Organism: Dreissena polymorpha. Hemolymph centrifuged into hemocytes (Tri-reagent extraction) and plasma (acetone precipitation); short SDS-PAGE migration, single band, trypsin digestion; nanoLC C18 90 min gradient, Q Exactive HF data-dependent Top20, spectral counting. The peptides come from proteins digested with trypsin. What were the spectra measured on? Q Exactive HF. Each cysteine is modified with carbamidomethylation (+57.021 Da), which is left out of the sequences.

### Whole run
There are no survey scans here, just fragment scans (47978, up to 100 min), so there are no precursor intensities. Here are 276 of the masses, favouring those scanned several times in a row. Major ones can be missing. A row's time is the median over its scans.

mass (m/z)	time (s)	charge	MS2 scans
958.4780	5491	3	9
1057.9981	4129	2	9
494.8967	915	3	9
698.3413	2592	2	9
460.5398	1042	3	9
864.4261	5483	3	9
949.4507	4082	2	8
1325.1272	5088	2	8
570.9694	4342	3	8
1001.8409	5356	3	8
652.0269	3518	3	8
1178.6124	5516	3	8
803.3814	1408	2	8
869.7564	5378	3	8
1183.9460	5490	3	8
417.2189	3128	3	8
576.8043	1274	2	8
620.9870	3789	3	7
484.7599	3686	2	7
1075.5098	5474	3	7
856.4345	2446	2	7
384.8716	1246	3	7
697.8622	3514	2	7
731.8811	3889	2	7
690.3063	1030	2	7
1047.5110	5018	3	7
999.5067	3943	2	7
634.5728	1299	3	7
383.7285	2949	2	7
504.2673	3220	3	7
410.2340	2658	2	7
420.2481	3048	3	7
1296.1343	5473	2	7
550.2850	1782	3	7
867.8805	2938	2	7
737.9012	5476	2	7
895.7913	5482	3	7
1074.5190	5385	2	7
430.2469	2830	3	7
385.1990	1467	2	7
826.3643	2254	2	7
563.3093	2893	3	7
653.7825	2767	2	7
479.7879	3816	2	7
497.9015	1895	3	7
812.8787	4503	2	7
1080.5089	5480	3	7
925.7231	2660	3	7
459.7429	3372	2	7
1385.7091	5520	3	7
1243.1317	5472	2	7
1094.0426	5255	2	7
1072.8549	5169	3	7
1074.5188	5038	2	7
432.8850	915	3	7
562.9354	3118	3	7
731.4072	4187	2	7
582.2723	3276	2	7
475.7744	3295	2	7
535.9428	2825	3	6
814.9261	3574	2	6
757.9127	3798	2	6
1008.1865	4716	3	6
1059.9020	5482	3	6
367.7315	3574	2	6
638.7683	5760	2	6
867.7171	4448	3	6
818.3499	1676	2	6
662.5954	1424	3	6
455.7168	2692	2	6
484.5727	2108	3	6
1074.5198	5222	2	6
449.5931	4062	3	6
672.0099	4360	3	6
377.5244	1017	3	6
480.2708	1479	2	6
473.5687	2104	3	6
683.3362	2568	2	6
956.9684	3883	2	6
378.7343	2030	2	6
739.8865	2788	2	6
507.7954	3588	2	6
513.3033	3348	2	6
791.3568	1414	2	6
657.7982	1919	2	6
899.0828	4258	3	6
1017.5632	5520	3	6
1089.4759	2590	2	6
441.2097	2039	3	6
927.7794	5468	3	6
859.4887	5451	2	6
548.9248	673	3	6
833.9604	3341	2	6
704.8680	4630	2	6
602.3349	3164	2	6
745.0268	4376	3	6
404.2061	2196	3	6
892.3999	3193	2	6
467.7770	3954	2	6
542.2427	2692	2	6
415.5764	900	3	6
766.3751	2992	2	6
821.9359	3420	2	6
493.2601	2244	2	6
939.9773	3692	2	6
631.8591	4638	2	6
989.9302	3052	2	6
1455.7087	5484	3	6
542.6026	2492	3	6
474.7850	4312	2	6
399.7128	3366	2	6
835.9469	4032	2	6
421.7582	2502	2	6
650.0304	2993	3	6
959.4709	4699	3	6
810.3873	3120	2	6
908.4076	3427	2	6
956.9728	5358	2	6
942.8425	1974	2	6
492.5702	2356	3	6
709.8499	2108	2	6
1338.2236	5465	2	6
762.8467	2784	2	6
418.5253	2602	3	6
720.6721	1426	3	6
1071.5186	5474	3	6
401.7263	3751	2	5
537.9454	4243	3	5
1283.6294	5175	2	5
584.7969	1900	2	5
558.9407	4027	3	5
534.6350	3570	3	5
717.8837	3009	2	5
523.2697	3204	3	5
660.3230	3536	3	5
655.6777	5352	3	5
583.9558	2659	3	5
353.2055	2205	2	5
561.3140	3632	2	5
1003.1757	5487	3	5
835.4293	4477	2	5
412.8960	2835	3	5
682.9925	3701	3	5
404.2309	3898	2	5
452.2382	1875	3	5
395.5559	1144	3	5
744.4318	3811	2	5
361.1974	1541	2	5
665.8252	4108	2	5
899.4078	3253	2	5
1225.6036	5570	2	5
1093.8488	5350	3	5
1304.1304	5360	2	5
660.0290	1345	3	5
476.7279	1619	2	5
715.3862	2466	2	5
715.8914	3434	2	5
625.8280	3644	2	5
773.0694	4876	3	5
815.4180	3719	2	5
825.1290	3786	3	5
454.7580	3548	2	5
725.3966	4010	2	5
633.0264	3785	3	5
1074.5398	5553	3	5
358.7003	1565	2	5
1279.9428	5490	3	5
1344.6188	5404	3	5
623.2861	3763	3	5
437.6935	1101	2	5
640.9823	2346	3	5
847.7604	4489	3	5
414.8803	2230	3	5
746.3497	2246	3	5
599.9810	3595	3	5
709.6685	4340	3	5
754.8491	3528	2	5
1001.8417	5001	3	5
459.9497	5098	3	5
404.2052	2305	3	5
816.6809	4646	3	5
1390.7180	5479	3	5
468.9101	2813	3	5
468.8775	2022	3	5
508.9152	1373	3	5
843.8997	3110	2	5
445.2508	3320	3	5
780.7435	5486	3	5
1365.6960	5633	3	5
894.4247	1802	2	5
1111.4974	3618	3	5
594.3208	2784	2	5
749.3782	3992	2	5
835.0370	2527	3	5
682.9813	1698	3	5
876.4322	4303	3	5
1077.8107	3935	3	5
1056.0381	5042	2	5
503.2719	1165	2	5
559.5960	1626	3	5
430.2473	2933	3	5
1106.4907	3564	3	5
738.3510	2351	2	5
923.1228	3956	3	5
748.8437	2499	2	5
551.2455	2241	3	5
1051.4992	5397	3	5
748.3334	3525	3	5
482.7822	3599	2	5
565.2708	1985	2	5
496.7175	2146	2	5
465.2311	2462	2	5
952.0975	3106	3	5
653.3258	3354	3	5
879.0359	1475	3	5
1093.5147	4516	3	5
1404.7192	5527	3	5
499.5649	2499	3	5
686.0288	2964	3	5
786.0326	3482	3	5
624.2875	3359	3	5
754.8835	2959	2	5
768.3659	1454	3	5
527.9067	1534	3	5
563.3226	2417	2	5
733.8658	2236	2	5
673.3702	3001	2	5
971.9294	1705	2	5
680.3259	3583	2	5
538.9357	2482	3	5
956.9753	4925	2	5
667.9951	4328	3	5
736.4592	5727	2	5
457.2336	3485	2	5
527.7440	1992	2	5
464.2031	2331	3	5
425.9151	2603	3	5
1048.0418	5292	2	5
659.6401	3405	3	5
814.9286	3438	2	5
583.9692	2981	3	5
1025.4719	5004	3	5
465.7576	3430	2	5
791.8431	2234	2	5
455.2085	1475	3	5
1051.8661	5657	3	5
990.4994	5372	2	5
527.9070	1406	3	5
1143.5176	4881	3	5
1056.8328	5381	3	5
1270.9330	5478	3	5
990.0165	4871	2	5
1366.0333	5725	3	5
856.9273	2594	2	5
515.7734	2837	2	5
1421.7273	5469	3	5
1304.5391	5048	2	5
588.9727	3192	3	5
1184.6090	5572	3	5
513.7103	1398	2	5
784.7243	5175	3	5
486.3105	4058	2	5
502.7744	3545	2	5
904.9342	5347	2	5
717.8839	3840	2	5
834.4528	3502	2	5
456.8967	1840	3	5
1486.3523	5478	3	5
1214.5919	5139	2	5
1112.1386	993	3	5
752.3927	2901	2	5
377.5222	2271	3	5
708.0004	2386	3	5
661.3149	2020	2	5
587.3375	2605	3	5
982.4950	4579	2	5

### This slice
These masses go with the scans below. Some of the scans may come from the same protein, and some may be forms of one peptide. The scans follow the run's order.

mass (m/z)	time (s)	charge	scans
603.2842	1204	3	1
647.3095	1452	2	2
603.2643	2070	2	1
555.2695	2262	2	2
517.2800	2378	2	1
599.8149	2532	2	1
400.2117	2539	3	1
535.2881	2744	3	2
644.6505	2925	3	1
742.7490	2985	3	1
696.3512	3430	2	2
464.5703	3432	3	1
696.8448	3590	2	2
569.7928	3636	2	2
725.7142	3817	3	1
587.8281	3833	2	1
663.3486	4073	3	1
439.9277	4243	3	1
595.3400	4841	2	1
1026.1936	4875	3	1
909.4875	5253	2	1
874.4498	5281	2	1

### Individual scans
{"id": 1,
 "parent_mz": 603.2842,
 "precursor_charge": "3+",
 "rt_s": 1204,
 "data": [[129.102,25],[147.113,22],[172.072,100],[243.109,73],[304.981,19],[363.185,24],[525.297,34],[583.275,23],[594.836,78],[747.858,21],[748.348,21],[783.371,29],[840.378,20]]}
Matched peaks: y1-H2O = 129.10, y1 = 147.11, b2 = 172.07, b3 = 243.11, y3 = 363.19, y5 = 583.28, y13^2 = 747.86, y14^2 = 783.37, b9 = 840.38
Rank 1: NGAAGAFNHKEQGYTDK [good, 90%]
Source protein: Enoyl reductase (ER) domain-containing protein (DPMN_156160, A0A9D4FQ72)

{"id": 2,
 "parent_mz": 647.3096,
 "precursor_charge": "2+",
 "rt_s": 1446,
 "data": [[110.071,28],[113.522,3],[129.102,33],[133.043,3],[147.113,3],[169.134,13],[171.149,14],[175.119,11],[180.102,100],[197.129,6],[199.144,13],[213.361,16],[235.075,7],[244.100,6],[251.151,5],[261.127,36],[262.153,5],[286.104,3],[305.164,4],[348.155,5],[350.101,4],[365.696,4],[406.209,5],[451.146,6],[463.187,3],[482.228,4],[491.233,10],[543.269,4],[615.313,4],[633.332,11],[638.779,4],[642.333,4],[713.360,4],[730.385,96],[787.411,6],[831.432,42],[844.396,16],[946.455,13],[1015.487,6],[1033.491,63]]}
Matched peaks: y1 = 175.12, b2-CH4SO = 197.13, internal-M(+15.99)S = 235.08, b2 = 261.13, y2 = 262.15, b3 = 348.16, internal-M(+15.99)SD = 350.10, y7^2 = 365.70, internal-M(+15.99)SDT = 451.15, b4 = 463.19, precursor-CH4SO^2 = 615.31, y6 = 633.33, y7-NH3 = 713.36, y7 = 730.39, y8 = 831.43, y9 = 946.46, y10-H2O = 1015.49, y10 = 1033.49
Rank 1: LM(+15.99)SDTPGSVQSR [firm, 99%]
Source protein: Uncharacterized protein (DPMN_105043, A0A9D4HAV9)

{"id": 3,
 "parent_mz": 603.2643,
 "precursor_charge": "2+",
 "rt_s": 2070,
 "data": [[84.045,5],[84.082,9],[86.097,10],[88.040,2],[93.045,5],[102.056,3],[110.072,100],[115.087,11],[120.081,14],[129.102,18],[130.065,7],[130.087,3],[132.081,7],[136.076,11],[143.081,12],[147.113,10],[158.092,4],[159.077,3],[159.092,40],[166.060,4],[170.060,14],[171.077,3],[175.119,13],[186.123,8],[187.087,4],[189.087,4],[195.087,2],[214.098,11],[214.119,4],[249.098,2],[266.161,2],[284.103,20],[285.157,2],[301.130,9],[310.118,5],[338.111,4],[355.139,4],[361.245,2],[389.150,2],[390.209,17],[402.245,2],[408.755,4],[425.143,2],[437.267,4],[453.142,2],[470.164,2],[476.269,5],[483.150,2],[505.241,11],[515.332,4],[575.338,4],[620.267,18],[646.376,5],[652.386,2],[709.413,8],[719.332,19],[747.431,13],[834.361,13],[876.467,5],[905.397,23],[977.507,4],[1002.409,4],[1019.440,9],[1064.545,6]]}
Matched peaks: Q-NH3 immonium = 84.05, D immonium = 88.04, y1-NH3 = 158.09, W immonium = 159.09, y1 = 175.12, b2-NH3 = 284.10, b2 = 301.13, b3-NH3 = 355.14, y3 = 390.21, b4-NH3 = 470.16, y4 = 505.24, y5 = 620.27, y6 = 719.33, y7 = 834.36, y8 = 905.40, y9-NH3 = 1002.41, y9 = 1019.44
Rank 1: WNADVDDSQR [firm, 99%]
Source protein: Vitellogenin domain-containing protein (DPMN_085284, A0A9D3YGL5)
Another precursor seems to contribute: AASTETAVDTIK (2+), giving b2 = 143.08, y1 = 147.11, y3 = 361.25, y4 = 476.27, y5 = 575.34, y6 = 646.38, y8 = 876.47, y10 = 1064.55

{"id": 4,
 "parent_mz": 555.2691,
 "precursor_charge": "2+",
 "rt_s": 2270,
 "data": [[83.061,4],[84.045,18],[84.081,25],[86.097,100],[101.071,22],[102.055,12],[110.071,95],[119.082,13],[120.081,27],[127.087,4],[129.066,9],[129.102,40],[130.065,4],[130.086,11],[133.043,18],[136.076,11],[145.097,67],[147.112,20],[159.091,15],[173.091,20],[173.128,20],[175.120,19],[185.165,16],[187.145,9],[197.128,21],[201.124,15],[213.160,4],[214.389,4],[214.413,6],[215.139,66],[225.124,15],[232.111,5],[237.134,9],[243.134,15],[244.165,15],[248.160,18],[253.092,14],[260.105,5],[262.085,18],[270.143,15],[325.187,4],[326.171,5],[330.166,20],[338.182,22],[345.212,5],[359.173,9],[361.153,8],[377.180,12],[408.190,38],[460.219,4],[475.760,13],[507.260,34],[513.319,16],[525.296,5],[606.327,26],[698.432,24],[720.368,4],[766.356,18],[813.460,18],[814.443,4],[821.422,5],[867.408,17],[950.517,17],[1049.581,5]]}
Matched peaks: E-H2O immonium = 84.05, K-NH3 immonium = 84.08, L/I immonium = 86.10, a1 = 102.06, y1-H2O = 129.10, y1-NH3 = 130.09, C(cam) immonium = 133.04, y1 = 147.11, a2 = 215.14, b2-H2O = 225.12, b2 = 243.13, y2 = 248.16, b3-H2O = 326.17, internal-CVV = 359.17, internal-TCV = 361.15, y3 = 408.19, internal-TCVV = 460.22, y4 = 507.26, y5 = 606.33, y6 = 766.36, y7 = 867.41
Rank 1: ELTCVVCTK [firm, 99%]
Source protein: Uncharacterized protein (DPMN_027814, A0A9D4LU82)

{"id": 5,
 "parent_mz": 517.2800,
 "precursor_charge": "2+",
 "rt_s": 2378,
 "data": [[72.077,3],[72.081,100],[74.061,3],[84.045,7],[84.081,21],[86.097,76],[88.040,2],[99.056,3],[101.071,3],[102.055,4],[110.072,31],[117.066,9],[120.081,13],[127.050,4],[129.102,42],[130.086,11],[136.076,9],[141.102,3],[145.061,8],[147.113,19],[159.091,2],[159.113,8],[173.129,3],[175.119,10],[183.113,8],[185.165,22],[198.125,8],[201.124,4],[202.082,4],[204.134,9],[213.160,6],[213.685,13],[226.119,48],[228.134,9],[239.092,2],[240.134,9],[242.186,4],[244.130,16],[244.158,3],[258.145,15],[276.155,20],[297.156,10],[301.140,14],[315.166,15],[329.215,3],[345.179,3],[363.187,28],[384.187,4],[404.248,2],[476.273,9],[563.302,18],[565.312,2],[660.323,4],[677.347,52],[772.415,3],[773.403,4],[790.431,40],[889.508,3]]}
Matched peaks: V immonium = 72.08, E-H2O immonium = 84.05, K-NH3 immonium = 84.08, L/I immonium = 86.10, E immonium = 102.06, a2 = 117.07, b2-H2O = 127.05, y1-H2O = 129.10, y1-NH3 = 130.09, b2 = 145.06, y1 = 147.11, internal-SL-CO = 173.13, internal-SL-H2O = 183.11, internal-VI-CO = 185.17, internal-SL = 201.12, internal-NS = 202.08, internal-VI = 213.16, b3-H2O = 226.12, internal-IN = 228.13, b3 = 244.13, y2-H2O = 258.15, y2 = 276.16, internal-INS-H2O = 297.16, internal-INS = 315.17, y3-H2O = 345.18, y3 = 363.19, y4 = 476.27, y5 = 563.30, y6-NH3 = 660.32, y6 = 677.35, y7-H2O = 772.42, y7-NH3 = 773.40, y7 = 790.43, y8 = 889.51
Rank 1: GSVINSLSEK [firm, 99%]
Source protein: Vitellogenin domain-containing protein (DPMN_085284, A0A9D3YGL5)

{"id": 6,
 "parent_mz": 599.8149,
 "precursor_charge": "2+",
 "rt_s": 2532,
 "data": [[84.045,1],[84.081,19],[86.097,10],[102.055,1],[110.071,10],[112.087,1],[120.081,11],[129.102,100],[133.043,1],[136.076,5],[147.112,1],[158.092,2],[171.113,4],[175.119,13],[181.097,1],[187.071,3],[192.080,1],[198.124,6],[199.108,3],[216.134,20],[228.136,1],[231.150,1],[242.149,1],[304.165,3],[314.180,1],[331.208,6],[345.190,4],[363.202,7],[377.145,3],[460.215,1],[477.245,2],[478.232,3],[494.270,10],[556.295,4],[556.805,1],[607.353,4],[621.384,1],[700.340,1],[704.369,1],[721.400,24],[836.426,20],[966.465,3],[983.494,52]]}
Matched peaks: K-NH3 immonium = 84.08, L/I immonium = 86.10, R-NH3 immonium = 112.09, F immonium = 120.08, Y immonium = 136.08, y1-NH3 = 158.09, y1 = 175.12, b2-H2O = 198.12, b2-NH3 = 199.11, b2 = 216.13, internal-NL = 228.14, y3-NH3 = 314.18, y3 = 331.21, b3-H2O = 345.19, b3 = 363.20, internal-FDN = 377.15, b4-H2O = 460.22, y4-NH3 = 477.25, b4 = 478.23, y4 = 494.27, y9^2 = 556.30, y5 = 607.35, y6-NH3 = 704.37, y6 = 721.40, y7 = 836.43, y8-NH3 = 966.47, y8 = 983.49
Rank 1: SKFDNLYGVR [firm, 99%]
Source protein: Adenosylhomocysteinase (DPMN_193102, A0A9D3Y3L3)

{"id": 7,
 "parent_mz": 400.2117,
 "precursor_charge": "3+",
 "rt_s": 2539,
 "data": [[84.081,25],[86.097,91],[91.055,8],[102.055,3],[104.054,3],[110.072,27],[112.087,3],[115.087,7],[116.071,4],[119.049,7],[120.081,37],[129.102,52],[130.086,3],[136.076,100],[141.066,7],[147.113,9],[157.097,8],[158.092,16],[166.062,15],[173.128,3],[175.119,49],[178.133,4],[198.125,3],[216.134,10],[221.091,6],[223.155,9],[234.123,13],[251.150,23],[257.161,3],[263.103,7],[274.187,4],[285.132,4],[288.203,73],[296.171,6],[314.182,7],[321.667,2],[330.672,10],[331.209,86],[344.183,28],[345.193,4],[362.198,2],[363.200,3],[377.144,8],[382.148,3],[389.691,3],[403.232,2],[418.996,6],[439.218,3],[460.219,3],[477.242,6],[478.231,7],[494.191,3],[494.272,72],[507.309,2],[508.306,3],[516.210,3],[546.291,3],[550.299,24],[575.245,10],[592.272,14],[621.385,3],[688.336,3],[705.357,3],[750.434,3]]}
The same neutral mass as scan 6, in a different charge state and at about the same time. The peaks in common include that scan's b2, b3, b4, y1, y3 and y4.
Matched peaks: K-NH3 immonium = 84.08, L/I immonium = 86.10, R-NH3 immonium = 112.09, F immonium = 120.08, internal-GV-CO = 129.10, Y immonium = 136.08, internal-GV = 157.10, y1-NH3 = 158.09, y1 = 175.12, b2-H2O = 198.13, b2 = 216.13, internal-YG = 221.09, y2-NH3 = 257.16, internal-FD = 263.10, y2 = 274.19, y3-NH3 = 314.18, y3 = 331.21, b3-H2O = 345.19, b3 = 363.20, internal-FDN = 377.14, b4-H2O = 460.22, y4-NH3 = 477.24, b4 = 478.23, y4 = 494.27, b5-NH3 = 575.25, b5 = 592.27, b6-NH3 = 688.34, b6 = 705.36
Rank 1: SKFDNLYGVR [firm, 98%]
Source protein: Adenosylhomocysteinase (DPMN_193102, A0A9D3Y3L3)

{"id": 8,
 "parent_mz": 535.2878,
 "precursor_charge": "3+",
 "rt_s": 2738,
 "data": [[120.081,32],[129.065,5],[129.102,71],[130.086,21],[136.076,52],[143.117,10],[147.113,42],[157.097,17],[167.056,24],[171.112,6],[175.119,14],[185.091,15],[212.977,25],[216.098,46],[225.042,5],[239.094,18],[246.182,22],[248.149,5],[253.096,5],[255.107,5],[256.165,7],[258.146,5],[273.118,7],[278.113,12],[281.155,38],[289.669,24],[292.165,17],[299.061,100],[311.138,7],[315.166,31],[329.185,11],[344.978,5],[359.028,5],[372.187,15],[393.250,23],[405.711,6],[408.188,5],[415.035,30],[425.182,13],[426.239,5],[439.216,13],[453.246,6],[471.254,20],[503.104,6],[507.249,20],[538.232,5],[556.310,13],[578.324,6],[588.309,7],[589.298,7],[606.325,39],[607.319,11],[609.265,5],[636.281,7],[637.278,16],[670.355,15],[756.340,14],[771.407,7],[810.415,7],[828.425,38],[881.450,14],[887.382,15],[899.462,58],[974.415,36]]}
Matched peaks: F immonium = 120.08, y1-H2O = 129.10, y1-NH3 = 130.09, Y immonium = 136.08, y1 = 147.11, y2 = 246.18, internal-GTN-H2O = 255.11, internal-GTN = 273.12, b2 = 292.17, internal-SQV = 315.17, y3 = 393.25, y7-H2O^2 = 405.71, internal-NYF = 425.18, y4 = 556.31, b5-H2O = 588.31, b5-NH3 = 589.30, b5 = 606.33, y5 = 670.36, y6 = 771.41, y7-H2O = 810.42, y7 = 828.43, y8-H2O = 881.45, y8 = 899.46
Rank 1: YKSQVVAGTNYFVK [firm, 99%]
Source protein: Cystatin domain-containing protein (DPMN_051146, A0A9D4CI23)

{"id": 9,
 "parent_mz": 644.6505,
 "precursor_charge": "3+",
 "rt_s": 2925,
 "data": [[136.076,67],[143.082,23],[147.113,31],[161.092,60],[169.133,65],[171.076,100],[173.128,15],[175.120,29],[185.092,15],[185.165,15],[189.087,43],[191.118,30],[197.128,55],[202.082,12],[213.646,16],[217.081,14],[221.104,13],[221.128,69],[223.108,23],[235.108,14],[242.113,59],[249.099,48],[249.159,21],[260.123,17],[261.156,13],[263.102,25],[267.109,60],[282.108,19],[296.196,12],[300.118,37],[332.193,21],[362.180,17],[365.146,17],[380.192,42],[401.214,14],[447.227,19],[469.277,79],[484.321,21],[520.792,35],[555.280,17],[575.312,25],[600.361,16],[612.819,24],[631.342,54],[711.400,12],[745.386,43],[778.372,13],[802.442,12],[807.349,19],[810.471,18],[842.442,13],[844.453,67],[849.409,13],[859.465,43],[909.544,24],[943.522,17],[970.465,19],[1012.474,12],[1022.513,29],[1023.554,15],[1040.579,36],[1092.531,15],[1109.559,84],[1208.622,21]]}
Matched peaks: Y immonium = 136.08, y1 = 147.11, a2 = 161.09, b2-H2O = 171.08, b2 = 189.09, b3-H2O = 242.11, b3 = 260.12, y2 = 261.16, y3 = 332.19, y4 = 447.23, y10^2 = 555.28, y5 = 575.31, y7 = 802.44, y8-NH3 = 842.44, y8 = 859.47, y9 = 1022.51, y10-NH3 = 1092.53, y10 = 1109.56, y11 = 1208.62
Rank 1: TSAFDTTVSYGNIKDANK [firm, 99%]
Source protein: Vitellogenin domain-containing protein (DPMN_085284, A0A9D3YGL5)
Another precursor seems to contribute: TFPVVNPTTGQK (2+), giving y6 = 631.34, y7 = 745.39, y8 = 844.45, y9 = 943.52, y10 = 1040.58

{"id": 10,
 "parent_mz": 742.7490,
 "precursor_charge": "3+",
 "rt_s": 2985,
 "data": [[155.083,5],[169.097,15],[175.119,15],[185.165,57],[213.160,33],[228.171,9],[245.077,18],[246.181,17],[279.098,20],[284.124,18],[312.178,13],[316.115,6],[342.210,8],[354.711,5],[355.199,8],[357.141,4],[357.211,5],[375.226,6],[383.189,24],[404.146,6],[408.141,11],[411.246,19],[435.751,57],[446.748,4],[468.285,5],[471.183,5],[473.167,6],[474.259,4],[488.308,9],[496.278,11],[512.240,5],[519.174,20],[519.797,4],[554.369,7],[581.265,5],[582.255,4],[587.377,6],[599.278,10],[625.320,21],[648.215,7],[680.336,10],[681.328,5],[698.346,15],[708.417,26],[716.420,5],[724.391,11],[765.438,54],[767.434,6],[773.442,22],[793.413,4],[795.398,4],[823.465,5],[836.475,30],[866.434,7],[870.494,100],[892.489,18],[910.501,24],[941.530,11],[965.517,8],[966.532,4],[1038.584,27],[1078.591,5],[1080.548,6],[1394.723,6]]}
Matched peaks: y2-H2O = 228.17, y2 = 246.18, y3-H2O = 357.21, y3 = 375.23, y5 = 587.38
Rank 1: IDFQVPVPVPTDTQVLVEVK as its M+3 isotope [tentative, 45%]; something unlisted [tentative, 55%]
Source protein: Enoyl reductase (ER) domain-containing protein (DPMN_156160, A0A9D4FQ72), if the peptide is right

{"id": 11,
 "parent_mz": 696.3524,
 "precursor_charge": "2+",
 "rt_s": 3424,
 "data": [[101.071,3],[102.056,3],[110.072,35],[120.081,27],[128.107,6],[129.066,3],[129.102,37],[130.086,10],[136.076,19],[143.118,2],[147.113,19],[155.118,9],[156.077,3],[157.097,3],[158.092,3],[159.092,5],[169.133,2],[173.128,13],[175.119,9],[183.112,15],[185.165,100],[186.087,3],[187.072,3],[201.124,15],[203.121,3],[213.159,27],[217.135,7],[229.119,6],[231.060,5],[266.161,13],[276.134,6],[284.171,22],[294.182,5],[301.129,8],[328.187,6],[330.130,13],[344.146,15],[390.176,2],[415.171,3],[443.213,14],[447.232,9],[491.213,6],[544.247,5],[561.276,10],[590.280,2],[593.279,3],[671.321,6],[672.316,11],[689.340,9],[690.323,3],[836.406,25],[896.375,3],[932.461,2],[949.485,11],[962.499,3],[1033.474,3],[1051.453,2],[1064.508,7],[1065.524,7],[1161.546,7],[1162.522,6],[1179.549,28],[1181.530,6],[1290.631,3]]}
Matched peaks: Q immonium = 101.07, H immonium = 110.07, F immonium = 120.08, y1-H2O = 129.10, y1-NH3 = 130.09, Y immonium = 136.08, y1 = 147.11, a2 = 185.17, internal-DL-CO = 201.12, b2 = 213.16, internal-DL = 229.12, internal-DD = 231.06, y2-H2O = 266.16, internal-FQ = 276.13, y2 = 284.17, internal-YH = 301.13, b3 = 328.19, internal-VDD = 330.13, internal-DDL = 344.15, internal-FQN = 390.18, internal-NYH = 415.17, b4 = 443.21, y3 = 447.23, internal-DDLF = 491.21, y4-NH3 = 544.25, y4 = 561.28, y9^2 = 590.28, y5-NH3 = 672.32, y5 = 689.34, y6 = 836.41, y7-NH3 = 932.46, y7 = 949.49, y8 = 1064.51, y9-H2O = 1161.55, y9-NH3 = 1162.52, y9 = 1179.55
Rank 1: LVDDLFQNYHK [firm, 99%]
Source protein: Neurotransmitter-gated ion-channel ligand-binding domain-containing protein (DPMN_084152, A0A9D3YCL8)

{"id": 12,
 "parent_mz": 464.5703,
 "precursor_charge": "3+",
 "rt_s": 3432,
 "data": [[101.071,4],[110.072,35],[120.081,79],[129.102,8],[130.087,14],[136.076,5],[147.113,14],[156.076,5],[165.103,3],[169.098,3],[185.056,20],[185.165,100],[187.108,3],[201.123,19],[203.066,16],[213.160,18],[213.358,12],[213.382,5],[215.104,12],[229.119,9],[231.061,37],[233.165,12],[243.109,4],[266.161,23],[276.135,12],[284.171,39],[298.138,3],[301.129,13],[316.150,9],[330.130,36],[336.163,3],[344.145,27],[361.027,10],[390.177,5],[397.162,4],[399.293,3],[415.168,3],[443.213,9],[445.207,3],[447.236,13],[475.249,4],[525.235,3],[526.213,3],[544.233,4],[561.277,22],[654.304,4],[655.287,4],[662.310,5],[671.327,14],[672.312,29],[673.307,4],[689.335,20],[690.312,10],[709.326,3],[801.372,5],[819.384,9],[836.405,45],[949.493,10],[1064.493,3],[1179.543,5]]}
Same neutral mass as scan 11, in a different charge state and at about the same time. The peaks in common include scan 11's y1, y2, y3, y4, y5, y6, y7 and y9.
Matched peaks: Q immonium = 101.07, H immonium = 110.07, F immonium = 120.08, y1-H2O = 129.10, y1-NH3 = 130.09, Y immonium = 136.08, y1 = 147.11, a2 = 185.17, internal-VD-CO = 187.11, internal-DL-CO = 201.12, internal-DD-CO = 203.07, b2 = 213.16, internal-VD = 215.10, internal-DL = 229.12, internal-DD = 231.06, internal-QN = 243.11, y2-H2O = 266.16, internal-FQ = 276.14, y2 = 284.17, internal-YH = 301.13, internal-VDD = 330.13, internal-DDL = 344.15, internal-FQN = 390.18, b4 = 443.21, y3 = 447.24, y7^2 = 475.25, y4 = 561.28, y5-NH3 = 672.31, y5 = 689.34, y6-NH3 = 819.38, y6 = 836.41, y7 = 949.49, y9 = 1179.54
Rank 1: LVDDLFQNYHK [firm, 99%]
Source protein: Neurotransmitter-gated ion-channel ligand-binding domain-containing protein (DPMN_084152, A0A9D3YCL8)

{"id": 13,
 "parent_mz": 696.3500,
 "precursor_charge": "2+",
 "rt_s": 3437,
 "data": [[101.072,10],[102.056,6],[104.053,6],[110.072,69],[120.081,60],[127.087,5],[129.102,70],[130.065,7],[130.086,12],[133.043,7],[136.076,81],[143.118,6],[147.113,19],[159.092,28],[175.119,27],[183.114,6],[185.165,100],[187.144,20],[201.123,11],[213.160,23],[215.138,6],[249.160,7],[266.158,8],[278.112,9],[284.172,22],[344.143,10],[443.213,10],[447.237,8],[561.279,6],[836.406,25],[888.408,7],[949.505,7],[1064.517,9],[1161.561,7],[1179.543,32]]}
Same neutral mass as scan 12, in a different charge state and at about the same time. The peaks in common include scan 12's b2, b4, y1, y2, y3, y4, y6 and y9.
Matched peaks: Q immonium = 101.07, H immonium = 110.07, F immonium = 120.08, y1-H2O = 129.10, y1-NH3 = 130.09, Y immonium = 136.08, y1 = 147.11, a2 = 185.17, b2 = 213.16, internal-NY = 278.11, y2 = 284.17, internal-DDL = 344.14, b4 = 443.21, y3 = 447.24, y4 = 561.28, y6 = 836.41, y8 = 1064.52, y9 = 1179.54
Rank 1: LVDDLFQNYHK [firm, 99%]
Source protein: Neurotransmitter-gated ion-channel ligand-binding domain-containing protein (DPMN_084152, A0A9D3YCL8)

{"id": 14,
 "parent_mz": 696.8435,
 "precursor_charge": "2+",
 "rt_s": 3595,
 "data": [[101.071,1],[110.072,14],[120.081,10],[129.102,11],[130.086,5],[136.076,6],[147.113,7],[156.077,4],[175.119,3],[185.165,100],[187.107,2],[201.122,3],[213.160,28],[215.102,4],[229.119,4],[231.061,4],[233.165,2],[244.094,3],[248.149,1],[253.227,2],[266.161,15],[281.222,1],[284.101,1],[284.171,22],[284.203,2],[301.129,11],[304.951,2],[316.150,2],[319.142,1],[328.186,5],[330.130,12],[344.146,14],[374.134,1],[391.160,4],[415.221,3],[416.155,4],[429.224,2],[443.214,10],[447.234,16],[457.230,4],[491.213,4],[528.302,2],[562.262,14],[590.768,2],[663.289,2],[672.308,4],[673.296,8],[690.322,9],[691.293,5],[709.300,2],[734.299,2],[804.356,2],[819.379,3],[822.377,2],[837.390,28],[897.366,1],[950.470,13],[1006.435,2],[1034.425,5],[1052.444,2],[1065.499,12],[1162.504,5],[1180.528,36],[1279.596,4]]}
Against scan 11, this peptide measures about 0.98 Da heavier. Shared peaks include that scan's b2, b3, b4, y1, y2 and y3. Shifted by that mass: scan 11's y4 to 562.26, y5 to 690.32, y6 to 837.39, y7 to 950.47, y8 to 1065.50.
Matched peaks: Q immonium = 101.07, H immonium = 110.07, F immonium = 120.08, y1-H2O = 129.10, y1-NH3 = 130.09, Y immonium = 136.08, y1 = 147.11, a2 = 185.17, internal-VD-CO = 187.11, internal-DL-CO = 201.12, b2 = 213.16, internal-VD = 215.10, internal-DL = 229.12, internal-DD = 231.06, internal-QN(+0.98) = 244.09, y2-H2O = 266.16, y2 = 284.17, internal-YH = 301.13, b3 = 328.19, internal-VDD = 330.13, internal-DDL = 344.15, internal-FQN(+0.98) = 391.16, a4 = 415.22, internal-N(+0.98)YH = 416.16, y3-H2O = 429.22, b4 = 443.21, y3 = 447.23, internal-DDLF = 491.21, y4 = 562.26, y9^2 = 590.77, y5-NH3 = 673.30, y5 = 690.32, y6 = 837.39, y7 = 950.47, y8 = 1065.50, y9 = 1180.53, y10 = 1279.60
Rank 1: LVDDLFQN(+0.98)YHK [firm, 99%]
Source protein: Neurotransmitter-gated ion-channel ligand-binding domain-containing protein (DPMN_084152, A0A9D3YCL8)

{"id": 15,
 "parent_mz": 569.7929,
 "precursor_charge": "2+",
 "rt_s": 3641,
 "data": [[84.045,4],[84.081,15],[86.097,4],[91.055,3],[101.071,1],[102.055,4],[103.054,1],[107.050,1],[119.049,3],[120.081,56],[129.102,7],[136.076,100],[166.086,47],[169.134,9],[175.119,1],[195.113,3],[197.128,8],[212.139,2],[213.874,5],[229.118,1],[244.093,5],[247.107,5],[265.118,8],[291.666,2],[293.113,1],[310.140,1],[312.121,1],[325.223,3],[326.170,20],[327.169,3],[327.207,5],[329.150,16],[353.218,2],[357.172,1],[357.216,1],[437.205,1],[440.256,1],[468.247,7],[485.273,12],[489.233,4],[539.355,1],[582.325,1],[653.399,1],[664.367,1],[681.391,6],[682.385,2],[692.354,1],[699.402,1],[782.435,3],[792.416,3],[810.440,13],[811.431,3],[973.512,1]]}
Matched peaks: E-H2O immonium = 84.05, K-NH3 immonium = 84.08, L/I immonium = 86.10, Q immonium = 101.07, E immonium = 102.06, F immonium = 120.08, Y immonium = 136.08, y1 = 166.09, internal-PV-CO = 169.13, internal-PV = 197.13, internal-ID = 229.12, internal-DQ = 244.09, internal-EY-CO = 265.12, b5^2 = 291.67, internal-EY = 293.11, internal-PVE = 326.17, y2 = 329.15, b3 = 357.22, b4-NH3 = 468.25, b4 = 485.27, internal-PVEY = 489.23, b5 = 582.33, a6 = 653.40, b6-NH3 = 664.37, b6 = 681.39, b7 = 810.44
Rank 1: KIDQPVEYF [firm, 99%]
Source protein: Cystatin domain-containing protein (DPMN_051146, A0A9D4CI23)

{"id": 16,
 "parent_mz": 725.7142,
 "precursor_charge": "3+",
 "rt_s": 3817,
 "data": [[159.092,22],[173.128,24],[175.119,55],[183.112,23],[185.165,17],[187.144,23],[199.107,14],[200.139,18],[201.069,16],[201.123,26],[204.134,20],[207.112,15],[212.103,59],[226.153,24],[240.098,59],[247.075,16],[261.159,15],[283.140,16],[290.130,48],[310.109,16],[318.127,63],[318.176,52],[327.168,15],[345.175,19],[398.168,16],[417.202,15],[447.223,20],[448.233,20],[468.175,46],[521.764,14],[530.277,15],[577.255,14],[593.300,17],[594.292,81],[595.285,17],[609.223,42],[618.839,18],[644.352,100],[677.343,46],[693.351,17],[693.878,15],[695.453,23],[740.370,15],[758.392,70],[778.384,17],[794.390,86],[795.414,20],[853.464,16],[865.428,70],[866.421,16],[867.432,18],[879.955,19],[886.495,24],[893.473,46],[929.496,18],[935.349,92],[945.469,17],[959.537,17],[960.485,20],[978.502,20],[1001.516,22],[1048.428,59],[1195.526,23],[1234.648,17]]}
Matched peaks: y2 = 204.13, b2-H2O = 240.10, y3 = 318.18, b4-H2O = 398.17, y4 = 447.22, y5-NH3 = 577.26, y5 = 594.29, y6 = 693.35, y7 = 794.39, y8 = 893.47, b17^2 = 929.50, y11 = 1234.65
Rank 1: EQGTGDPKKDLLVTVFENGK [good, 90%]
Source protein: Nicotinamide phosphoribosyltransferase (DPMN_130006, A0A9D4H6T9)

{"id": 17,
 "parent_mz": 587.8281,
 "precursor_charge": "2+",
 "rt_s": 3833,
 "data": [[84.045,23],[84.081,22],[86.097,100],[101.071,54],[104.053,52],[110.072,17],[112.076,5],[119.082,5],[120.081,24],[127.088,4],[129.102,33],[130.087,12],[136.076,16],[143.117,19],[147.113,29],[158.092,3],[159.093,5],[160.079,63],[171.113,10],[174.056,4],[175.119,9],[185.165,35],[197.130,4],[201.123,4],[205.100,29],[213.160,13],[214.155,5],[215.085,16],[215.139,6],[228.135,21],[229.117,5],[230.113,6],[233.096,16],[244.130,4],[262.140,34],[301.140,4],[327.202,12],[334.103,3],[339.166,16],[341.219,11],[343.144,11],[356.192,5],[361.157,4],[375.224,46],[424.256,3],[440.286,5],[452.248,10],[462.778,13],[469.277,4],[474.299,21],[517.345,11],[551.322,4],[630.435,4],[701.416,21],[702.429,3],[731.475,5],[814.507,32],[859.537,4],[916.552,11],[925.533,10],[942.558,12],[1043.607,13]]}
Matched peaks: Q-NH3 immonium = 84.05, K-NH3 immonium = 84.08, L/I immonium = 86.10, Q immonium = 101.07, M immonium = 104.05, y1-H2O = 129.10, y1-NH3 = 130.09, y1 = 147.11, internal-LV-CO = 185.17, internal-LD-CO = 201.12, a2 = 205.10, internal-LV = 213.16, b2-H2O = 215.09, internal-LN = 228.14, internal-LD = 229.12, internal-TQ = 230.11, b2 = 233.10, y2-H2O = 244.13, y2 = 262.14, internal-NLV = 327.20, internal-LNL = 341.22, b3-H2O = 343.14, internal-QLN = 356.19, b3 = 361.16, y3 = 375.22, internal-LNLV = 440.29, y8-H2O^2 = 462.78, internal-QLNL = 469.28, y4 = 474.30, y6 = 701.42, y7 = 814.51, y8-NH3 = 925.53, y8 = 942.56, y9 = 1043.61
Rank 1: MTQLNLVLDK [firm, 99%]
Source protein: Vitellogenin domain-containing protein (DPMN_085284, A0A9D3YGL5)

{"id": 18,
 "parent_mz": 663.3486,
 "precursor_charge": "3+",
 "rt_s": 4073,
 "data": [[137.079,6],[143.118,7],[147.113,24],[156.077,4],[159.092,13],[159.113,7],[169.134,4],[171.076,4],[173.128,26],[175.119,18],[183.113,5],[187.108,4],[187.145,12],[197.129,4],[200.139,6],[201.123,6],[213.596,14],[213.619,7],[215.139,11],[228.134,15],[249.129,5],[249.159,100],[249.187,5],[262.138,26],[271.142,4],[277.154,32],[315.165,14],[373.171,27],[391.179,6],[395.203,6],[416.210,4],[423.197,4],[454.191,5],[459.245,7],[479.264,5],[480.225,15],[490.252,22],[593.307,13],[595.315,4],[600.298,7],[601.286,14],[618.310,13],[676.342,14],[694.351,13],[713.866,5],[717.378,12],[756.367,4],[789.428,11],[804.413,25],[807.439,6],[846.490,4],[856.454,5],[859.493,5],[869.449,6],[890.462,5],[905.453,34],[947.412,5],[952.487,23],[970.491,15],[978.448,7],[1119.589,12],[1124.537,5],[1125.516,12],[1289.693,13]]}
Matched peaks: y1 = 147.11, internal-SV-CO = 159.11, internal-SV = 187.11, internal-LT-CO = 187.15, internal-LT-H2O = 197.13, internal-VQ-CO = 200.14, internal-LT = 215.14, internal-VQ = 228.13, a2 = 249.16, y2 = 262.14, b2 = 277.15, internal-SVQ = 315.17, y3-H2O = 373.17, y3 = 391.18, internal-TSVQ = 416.21, internal-LGDH = 423.20, y4 = 490.25, y5-H2O = 600.30, y5-NH3 = 601.29, y5 = 618.31, y13^2 = 713.87, y6 = 717.38, b7 = 756.37, y7 = 804.41, y16^2 = 856.45, b8 = 869.45, y8 = 905.45, b9-H2O = 952.49, b9 = 970.49, y10 = 1119.59, y12 = 1289.69
Rank 1: YLLGDHGLTITSVQVEDK [firm, 99%]
Source protein: Ig-like domain-containing protein (DPMN_144864, A0A9D4F2V6)

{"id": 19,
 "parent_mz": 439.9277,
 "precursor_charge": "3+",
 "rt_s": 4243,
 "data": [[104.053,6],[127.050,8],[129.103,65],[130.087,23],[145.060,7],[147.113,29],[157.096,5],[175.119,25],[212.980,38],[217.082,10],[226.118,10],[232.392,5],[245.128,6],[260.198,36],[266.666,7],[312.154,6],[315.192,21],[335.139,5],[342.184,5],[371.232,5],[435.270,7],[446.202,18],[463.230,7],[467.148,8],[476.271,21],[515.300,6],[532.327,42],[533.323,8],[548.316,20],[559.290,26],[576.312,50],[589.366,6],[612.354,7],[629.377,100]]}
Matched peaks: y1 = 175.12, internal-PF = 245.13, y4^2 = 266.67, y5^2 = 315.19, internal-PPF = 342.18, y3 = 435.27, b4-NH3 = 446.20, b4 = 463.23, y4-NH3 = 515.30, y4 = 532.33, a5 = 548.32, b5-NH3 = 559.29, b5 = 576.31, y5-NH3 = 612.35, y5 = 629.38
Rank 1: KGYNLLPPFIR [firm, 99%]
Source protein: Nicotinamide phosphoribosyltransferase (DPMN_130006, A0A9D4H6T9)

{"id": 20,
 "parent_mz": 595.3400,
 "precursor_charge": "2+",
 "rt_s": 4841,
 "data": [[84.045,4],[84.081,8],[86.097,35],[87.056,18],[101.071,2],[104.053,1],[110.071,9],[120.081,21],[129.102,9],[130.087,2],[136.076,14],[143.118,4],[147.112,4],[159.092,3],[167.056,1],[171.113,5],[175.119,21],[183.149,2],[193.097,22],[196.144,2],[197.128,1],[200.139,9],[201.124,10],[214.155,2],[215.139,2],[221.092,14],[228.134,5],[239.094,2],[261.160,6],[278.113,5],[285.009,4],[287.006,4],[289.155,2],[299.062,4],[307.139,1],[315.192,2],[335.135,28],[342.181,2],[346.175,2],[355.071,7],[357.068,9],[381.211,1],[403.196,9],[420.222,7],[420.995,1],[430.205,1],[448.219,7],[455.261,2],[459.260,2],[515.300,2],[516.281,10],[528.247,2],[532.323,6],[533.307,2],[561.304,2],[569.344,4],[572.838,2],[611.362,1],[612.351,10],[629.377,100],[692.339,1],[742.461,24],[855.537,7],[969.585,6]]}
Relative to scan 19, this peptide measures about 128.10 Da lighter. Recurring here: scan 19's y1, y4, y5 and y5^2. Shifted by that mass: scan 19's b4 to 335.14 (b3 here), b5 to 448.22 (b4 here).
Matched peaks: L/I immonium = 86.10, N immonium = 87.06, F immonium = 120.08, Y immonium = 136.08, y1 = 175.12, a2 = 193.10, internal-NL-CO = 200.14, b2 = 221.09, internal-NL = 228.13, internal-FI = 261.16, internal-YN = 278.11, a3 = 307.14, y5^2 = 315.19, b3 = 335.14, internal-PPF = 342.18, a4 = 420.22, b4-H2O = 430.21, b4 = 448.22, y4-NH3 = 515.30, y4 = 532.32, a5 = 533.31, b5 = 561.30, y5-NH3 = 612.35, y5 = 629.38, y6 = 742.46, y7 = 855.54, y8 = 969.59
Rank 1: GYNLLPPFIR [firm, 99%]
Source protein: Nicotinamide phosphoribosyltransferase (DPMN_130006, A0A9D4H6T9)

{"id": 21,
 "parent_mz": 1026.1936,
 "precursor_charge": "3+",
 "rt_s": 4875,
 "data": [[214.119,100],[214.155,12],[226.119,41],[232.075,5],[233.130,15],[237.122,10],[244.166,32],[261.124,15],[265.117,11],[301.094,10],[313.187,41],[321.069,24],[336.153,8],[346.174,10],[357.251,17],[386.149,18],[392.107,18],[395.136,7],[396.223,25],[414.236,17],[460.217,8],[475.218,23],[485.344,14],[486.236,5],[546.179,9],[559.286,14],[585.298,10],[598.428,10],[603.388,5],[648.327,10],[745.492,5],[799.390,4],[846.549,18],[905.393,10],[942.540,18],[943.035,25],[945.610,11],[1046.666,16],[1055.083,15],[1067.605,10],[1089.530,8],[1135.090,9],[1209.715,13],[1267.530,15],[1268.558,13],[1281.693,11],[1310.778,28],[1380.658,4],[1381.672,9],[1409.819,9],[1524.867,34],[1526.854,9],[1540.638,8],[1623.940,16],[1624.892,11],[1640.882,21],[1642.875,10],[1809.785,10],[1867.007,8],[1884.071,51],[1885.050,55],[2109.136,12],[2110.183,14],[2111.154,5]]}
Matched peaks: b2 = 214.12, internal-PQ = 226.12, internal-AC = 232.08, internal-PY-CO = 233.13, internal-TY-CO = 237.12, y2 = 244.17, internal-PY = 261.12, internal-TY = 265.12, b3 = 313.19, internal-CC = 321.07, internal-TYA = 336.15, y3 = 357.25, internal-CPQ = 386.15, internal-ACC = 392.11, internal-YAC = 395.14, b4-H2O = 396.22, b4 = 414.24, internal-PYVD = 475.22, y4 = 485.34, internal-PQPY = 486.24, internal-CCPQ = 546.18, b5-H2O = 559.29, y5 = 598.43, b6 = 648.33, y6 = 745.49, y7 = 846.55, y16^2 = 942.54, y16^2+i = 943.04, y8 = 945.61, y9 = 1046.67, y18^2 = 1055.08, y19^2 = 1135.09, y10 = 1209.72, y11 = 1310.78, y12 = 1409.82, y13 = 1524.87, y14 = 1623.94, y16-NH3 = 1867.01, y16 = 1884.07, y18 = 2109.14
Rank 1: NVVTYACCPQPYVDVTYTVTFIKLPK [firm, 99%]
Source protein: Neurotransmitter-gated ion-channel ligand-binding domain-containing protein (DPMN_084152, A0A9D3YCL8)

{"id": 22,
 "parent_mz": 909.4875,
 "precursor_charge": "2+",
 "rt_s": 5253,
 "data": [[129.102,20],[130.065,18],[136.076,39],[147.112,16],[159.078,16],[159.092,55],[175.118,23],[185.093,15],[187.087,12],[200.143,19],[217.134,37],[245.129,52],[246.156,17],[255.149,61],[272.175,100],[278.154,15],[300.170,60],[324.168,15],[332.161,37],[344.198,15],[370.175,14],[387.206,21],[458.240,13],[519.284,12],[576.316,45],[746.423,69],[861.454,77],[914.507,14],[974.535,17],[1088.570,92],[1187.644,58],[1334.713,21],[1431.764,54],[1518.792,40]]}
Matched peaks: y1-H2O = 129.10, y1 = 147.11, W immonium = 159.09, internal-SP = 185.09, internal-PF-CO = 217.13, internal-PF = 245.13, a2 = 272.18, y2 = 278.15, b2 = 300.17, internal-SPF = 332.16, internal-PFV = 344.20, b3 = 387.21, internal-PFVN = 458.24, y5 = 576.32, y7 = 746.42, y8 = 861.45, y9 = 974.54, y10 = 1088.57, y11 = 1187.64, y12 = 1334.71, y13 = 1431.76, y14 = 1518.79
Rank 1: WLSPFVNIDGLGLQMK [firm, 99%]
Source protein: Secreted protein (DPMN_060405, A0A9D4C560)

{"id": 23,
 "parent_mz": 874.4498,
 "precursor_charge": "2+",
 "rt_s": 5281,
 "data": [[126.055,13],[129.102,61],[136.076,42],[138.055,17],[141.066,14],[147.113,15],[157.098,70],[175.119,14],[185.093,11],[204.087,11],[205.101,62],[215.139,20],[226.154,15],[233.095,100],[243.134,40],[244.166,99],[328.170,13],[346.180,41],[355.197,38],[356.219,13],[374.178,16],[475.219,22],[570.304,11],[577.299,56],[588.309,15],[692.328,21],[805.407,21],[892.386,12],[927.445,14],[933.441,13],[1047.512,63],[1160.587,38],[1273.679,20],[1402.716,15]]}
Matched peaks: y1-H2O = 129.10, y1 = 147.11, a2 = 205.10, internal-LE-CO = 215.14, y2-H2O = 226.15, b2 = 233.10, internal-LE = 243.13, y2 = 244.17, b3-H2O = 328.17, b3 = 346.18, y3-H2O = 355.20, internal-LEL = 356.22, internal-MLE = 374.18, b4 = 475.22, b5-H2O = 570.30, y5 = 577.30, b5 = 588.31, y6 = 692.33, y7 = 805.41, y9 = 1047.51, y10 = 1160.59, y11 = 1273.68, y12 = 1402.72
Rank 1: TMLELLNQLDGFEPK [firm, 99%]
Source protein: AAA+ ATPase domain-containing protein (DPMN_057700, A0A9D4C0Q5)

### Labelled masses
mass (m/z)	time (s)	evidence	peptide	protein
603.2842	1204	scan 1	NGAAGAFNHKEQGYTDK	Enoyl reductase (ER) domain-containing protein (A0A9D4FQ72)
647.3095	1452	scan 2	LM(+15.99)SDTPGSVQSR	Uncharacterized protein (A0A9D4HAV9)
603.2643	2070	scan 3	WNADVDDSQR	Vitellogenin domain-containing protein (A0A9D3YGL5)
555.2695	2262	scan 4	ELTCVVCTK	Uncharacterized protein (A0A9D4LU82)
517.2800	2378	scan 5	GSVINSLSEK	Vitellogenin domain-containing protein (A0A9D3YGL5)
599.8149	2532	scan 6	SKFDNLYGVR	Adenosylhomocysteinase (A0A9D3Y3L3)
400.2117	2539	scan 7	SKFDNLYGVR	Adenosylhomocysteinase (A0A9D3Y3L3)
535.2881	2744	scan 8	YKSQVVAGTNYFVK	Cystatin domain-containing protein (A0A9D4CI23)
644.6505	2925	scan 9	TSAFDTTVSYGNIKDANK	Vitellogenin domain-containing protein (A0A9D3YGL5)
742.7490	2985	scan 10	IDFQVPVPVPTDTQVLVEVK as its M+3 isotope (only a guess)	Enoyl reductase (ER) domain-containing protein (A0A9D4FQ72), if the peptide is right
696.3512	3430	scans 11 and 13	LVDDLFQNYHK	Neurotransmitter-gated ion-channel ligand-binding domain-containing protein (A0A9D3YCL8)
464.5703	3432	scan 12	LVDDLFQNYHK	Neurotransmitter-gated ion-channel ligand-binding domain-containing protein (A0A9D3YCL8)
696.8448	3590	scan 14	LVDDLFQN(+0.98)YHK	Neurotransmitter-gated ion-channel ligand-binding domain-containing protein (A0A9D3YCL8)
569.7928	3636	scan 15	KIDQPVEYF	Cystatin domain-containing protein (A0A9D4CI23)
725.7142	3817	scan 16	EQGTGDPKKDLLVTVFENGK	Nicotinamide phosphoribosyltransferase (A0A9D4H6T9)
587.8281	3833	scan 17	MTQLNLVLDK	Vitellogenin domain-containing protein (A0A9D3YGL5)
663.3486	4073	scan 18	YLLGDHGLTITSVQVEDK	Ig-like domain-containing protein (A0A9D4F2V6)
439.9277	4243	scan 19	KGYNLLPPFIR	Nicotinamide phosphoribosyltransferase (A0A9D4H6T9)
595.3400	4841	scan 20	GYNLLPPFIR	Nicotinamide phosphoribosyltransferase (A0A9D4H6T9)
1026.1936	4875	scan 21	NVVTYACCPQPYVDVTYTVTFIKLPK	Neurotransmitter-gated ion-channel ligand-binding domain-containing protein (A0A9D3YCL8)
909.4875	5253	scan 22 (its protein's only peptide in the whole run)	WLSPFVNIDGLGLQMK	Secreted protein (A0A9D4C560) (rests on one peptide)
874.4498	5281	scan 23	TMLELLNQLDGFEPK	AAA+ ATPase domain-containing protein (A0A9D4C0Q5)

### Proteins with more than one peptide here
- Scans 3, 5, 9 and 17: 4 peptides of Vitellogenin domain-containing protein (DPMN_085284, A0A9D3YGL5). These scans cover residues 1042-1051, 1195-1204, 1318-1335 and 1556-1565 of its 1638 residues.
- Scans 8 and 15: 2 peptides of Cystatin domain-containing protein (DPMN_051146, A0A9D4CI23). These scans cover residues 47-60 and 97-105 of its 105 residues.
- Scans 11, 12, 13, 14 and 21: 2 peptides of Neurotransmitter-gated ion-channel ligand-binding domain-containing protein (DPMN_084152, A0A9D3YCL8). These scans cover residues 26-36 and 203-228 of its 230 residues.
- Scans 16, 19 and 20: 3 peptides of Nicotinamide phosphoribosyltransferase (DPMN_130006, A0A9D4H6T9). These scans cover residues 335-345 and 440-459 of its 484 residues.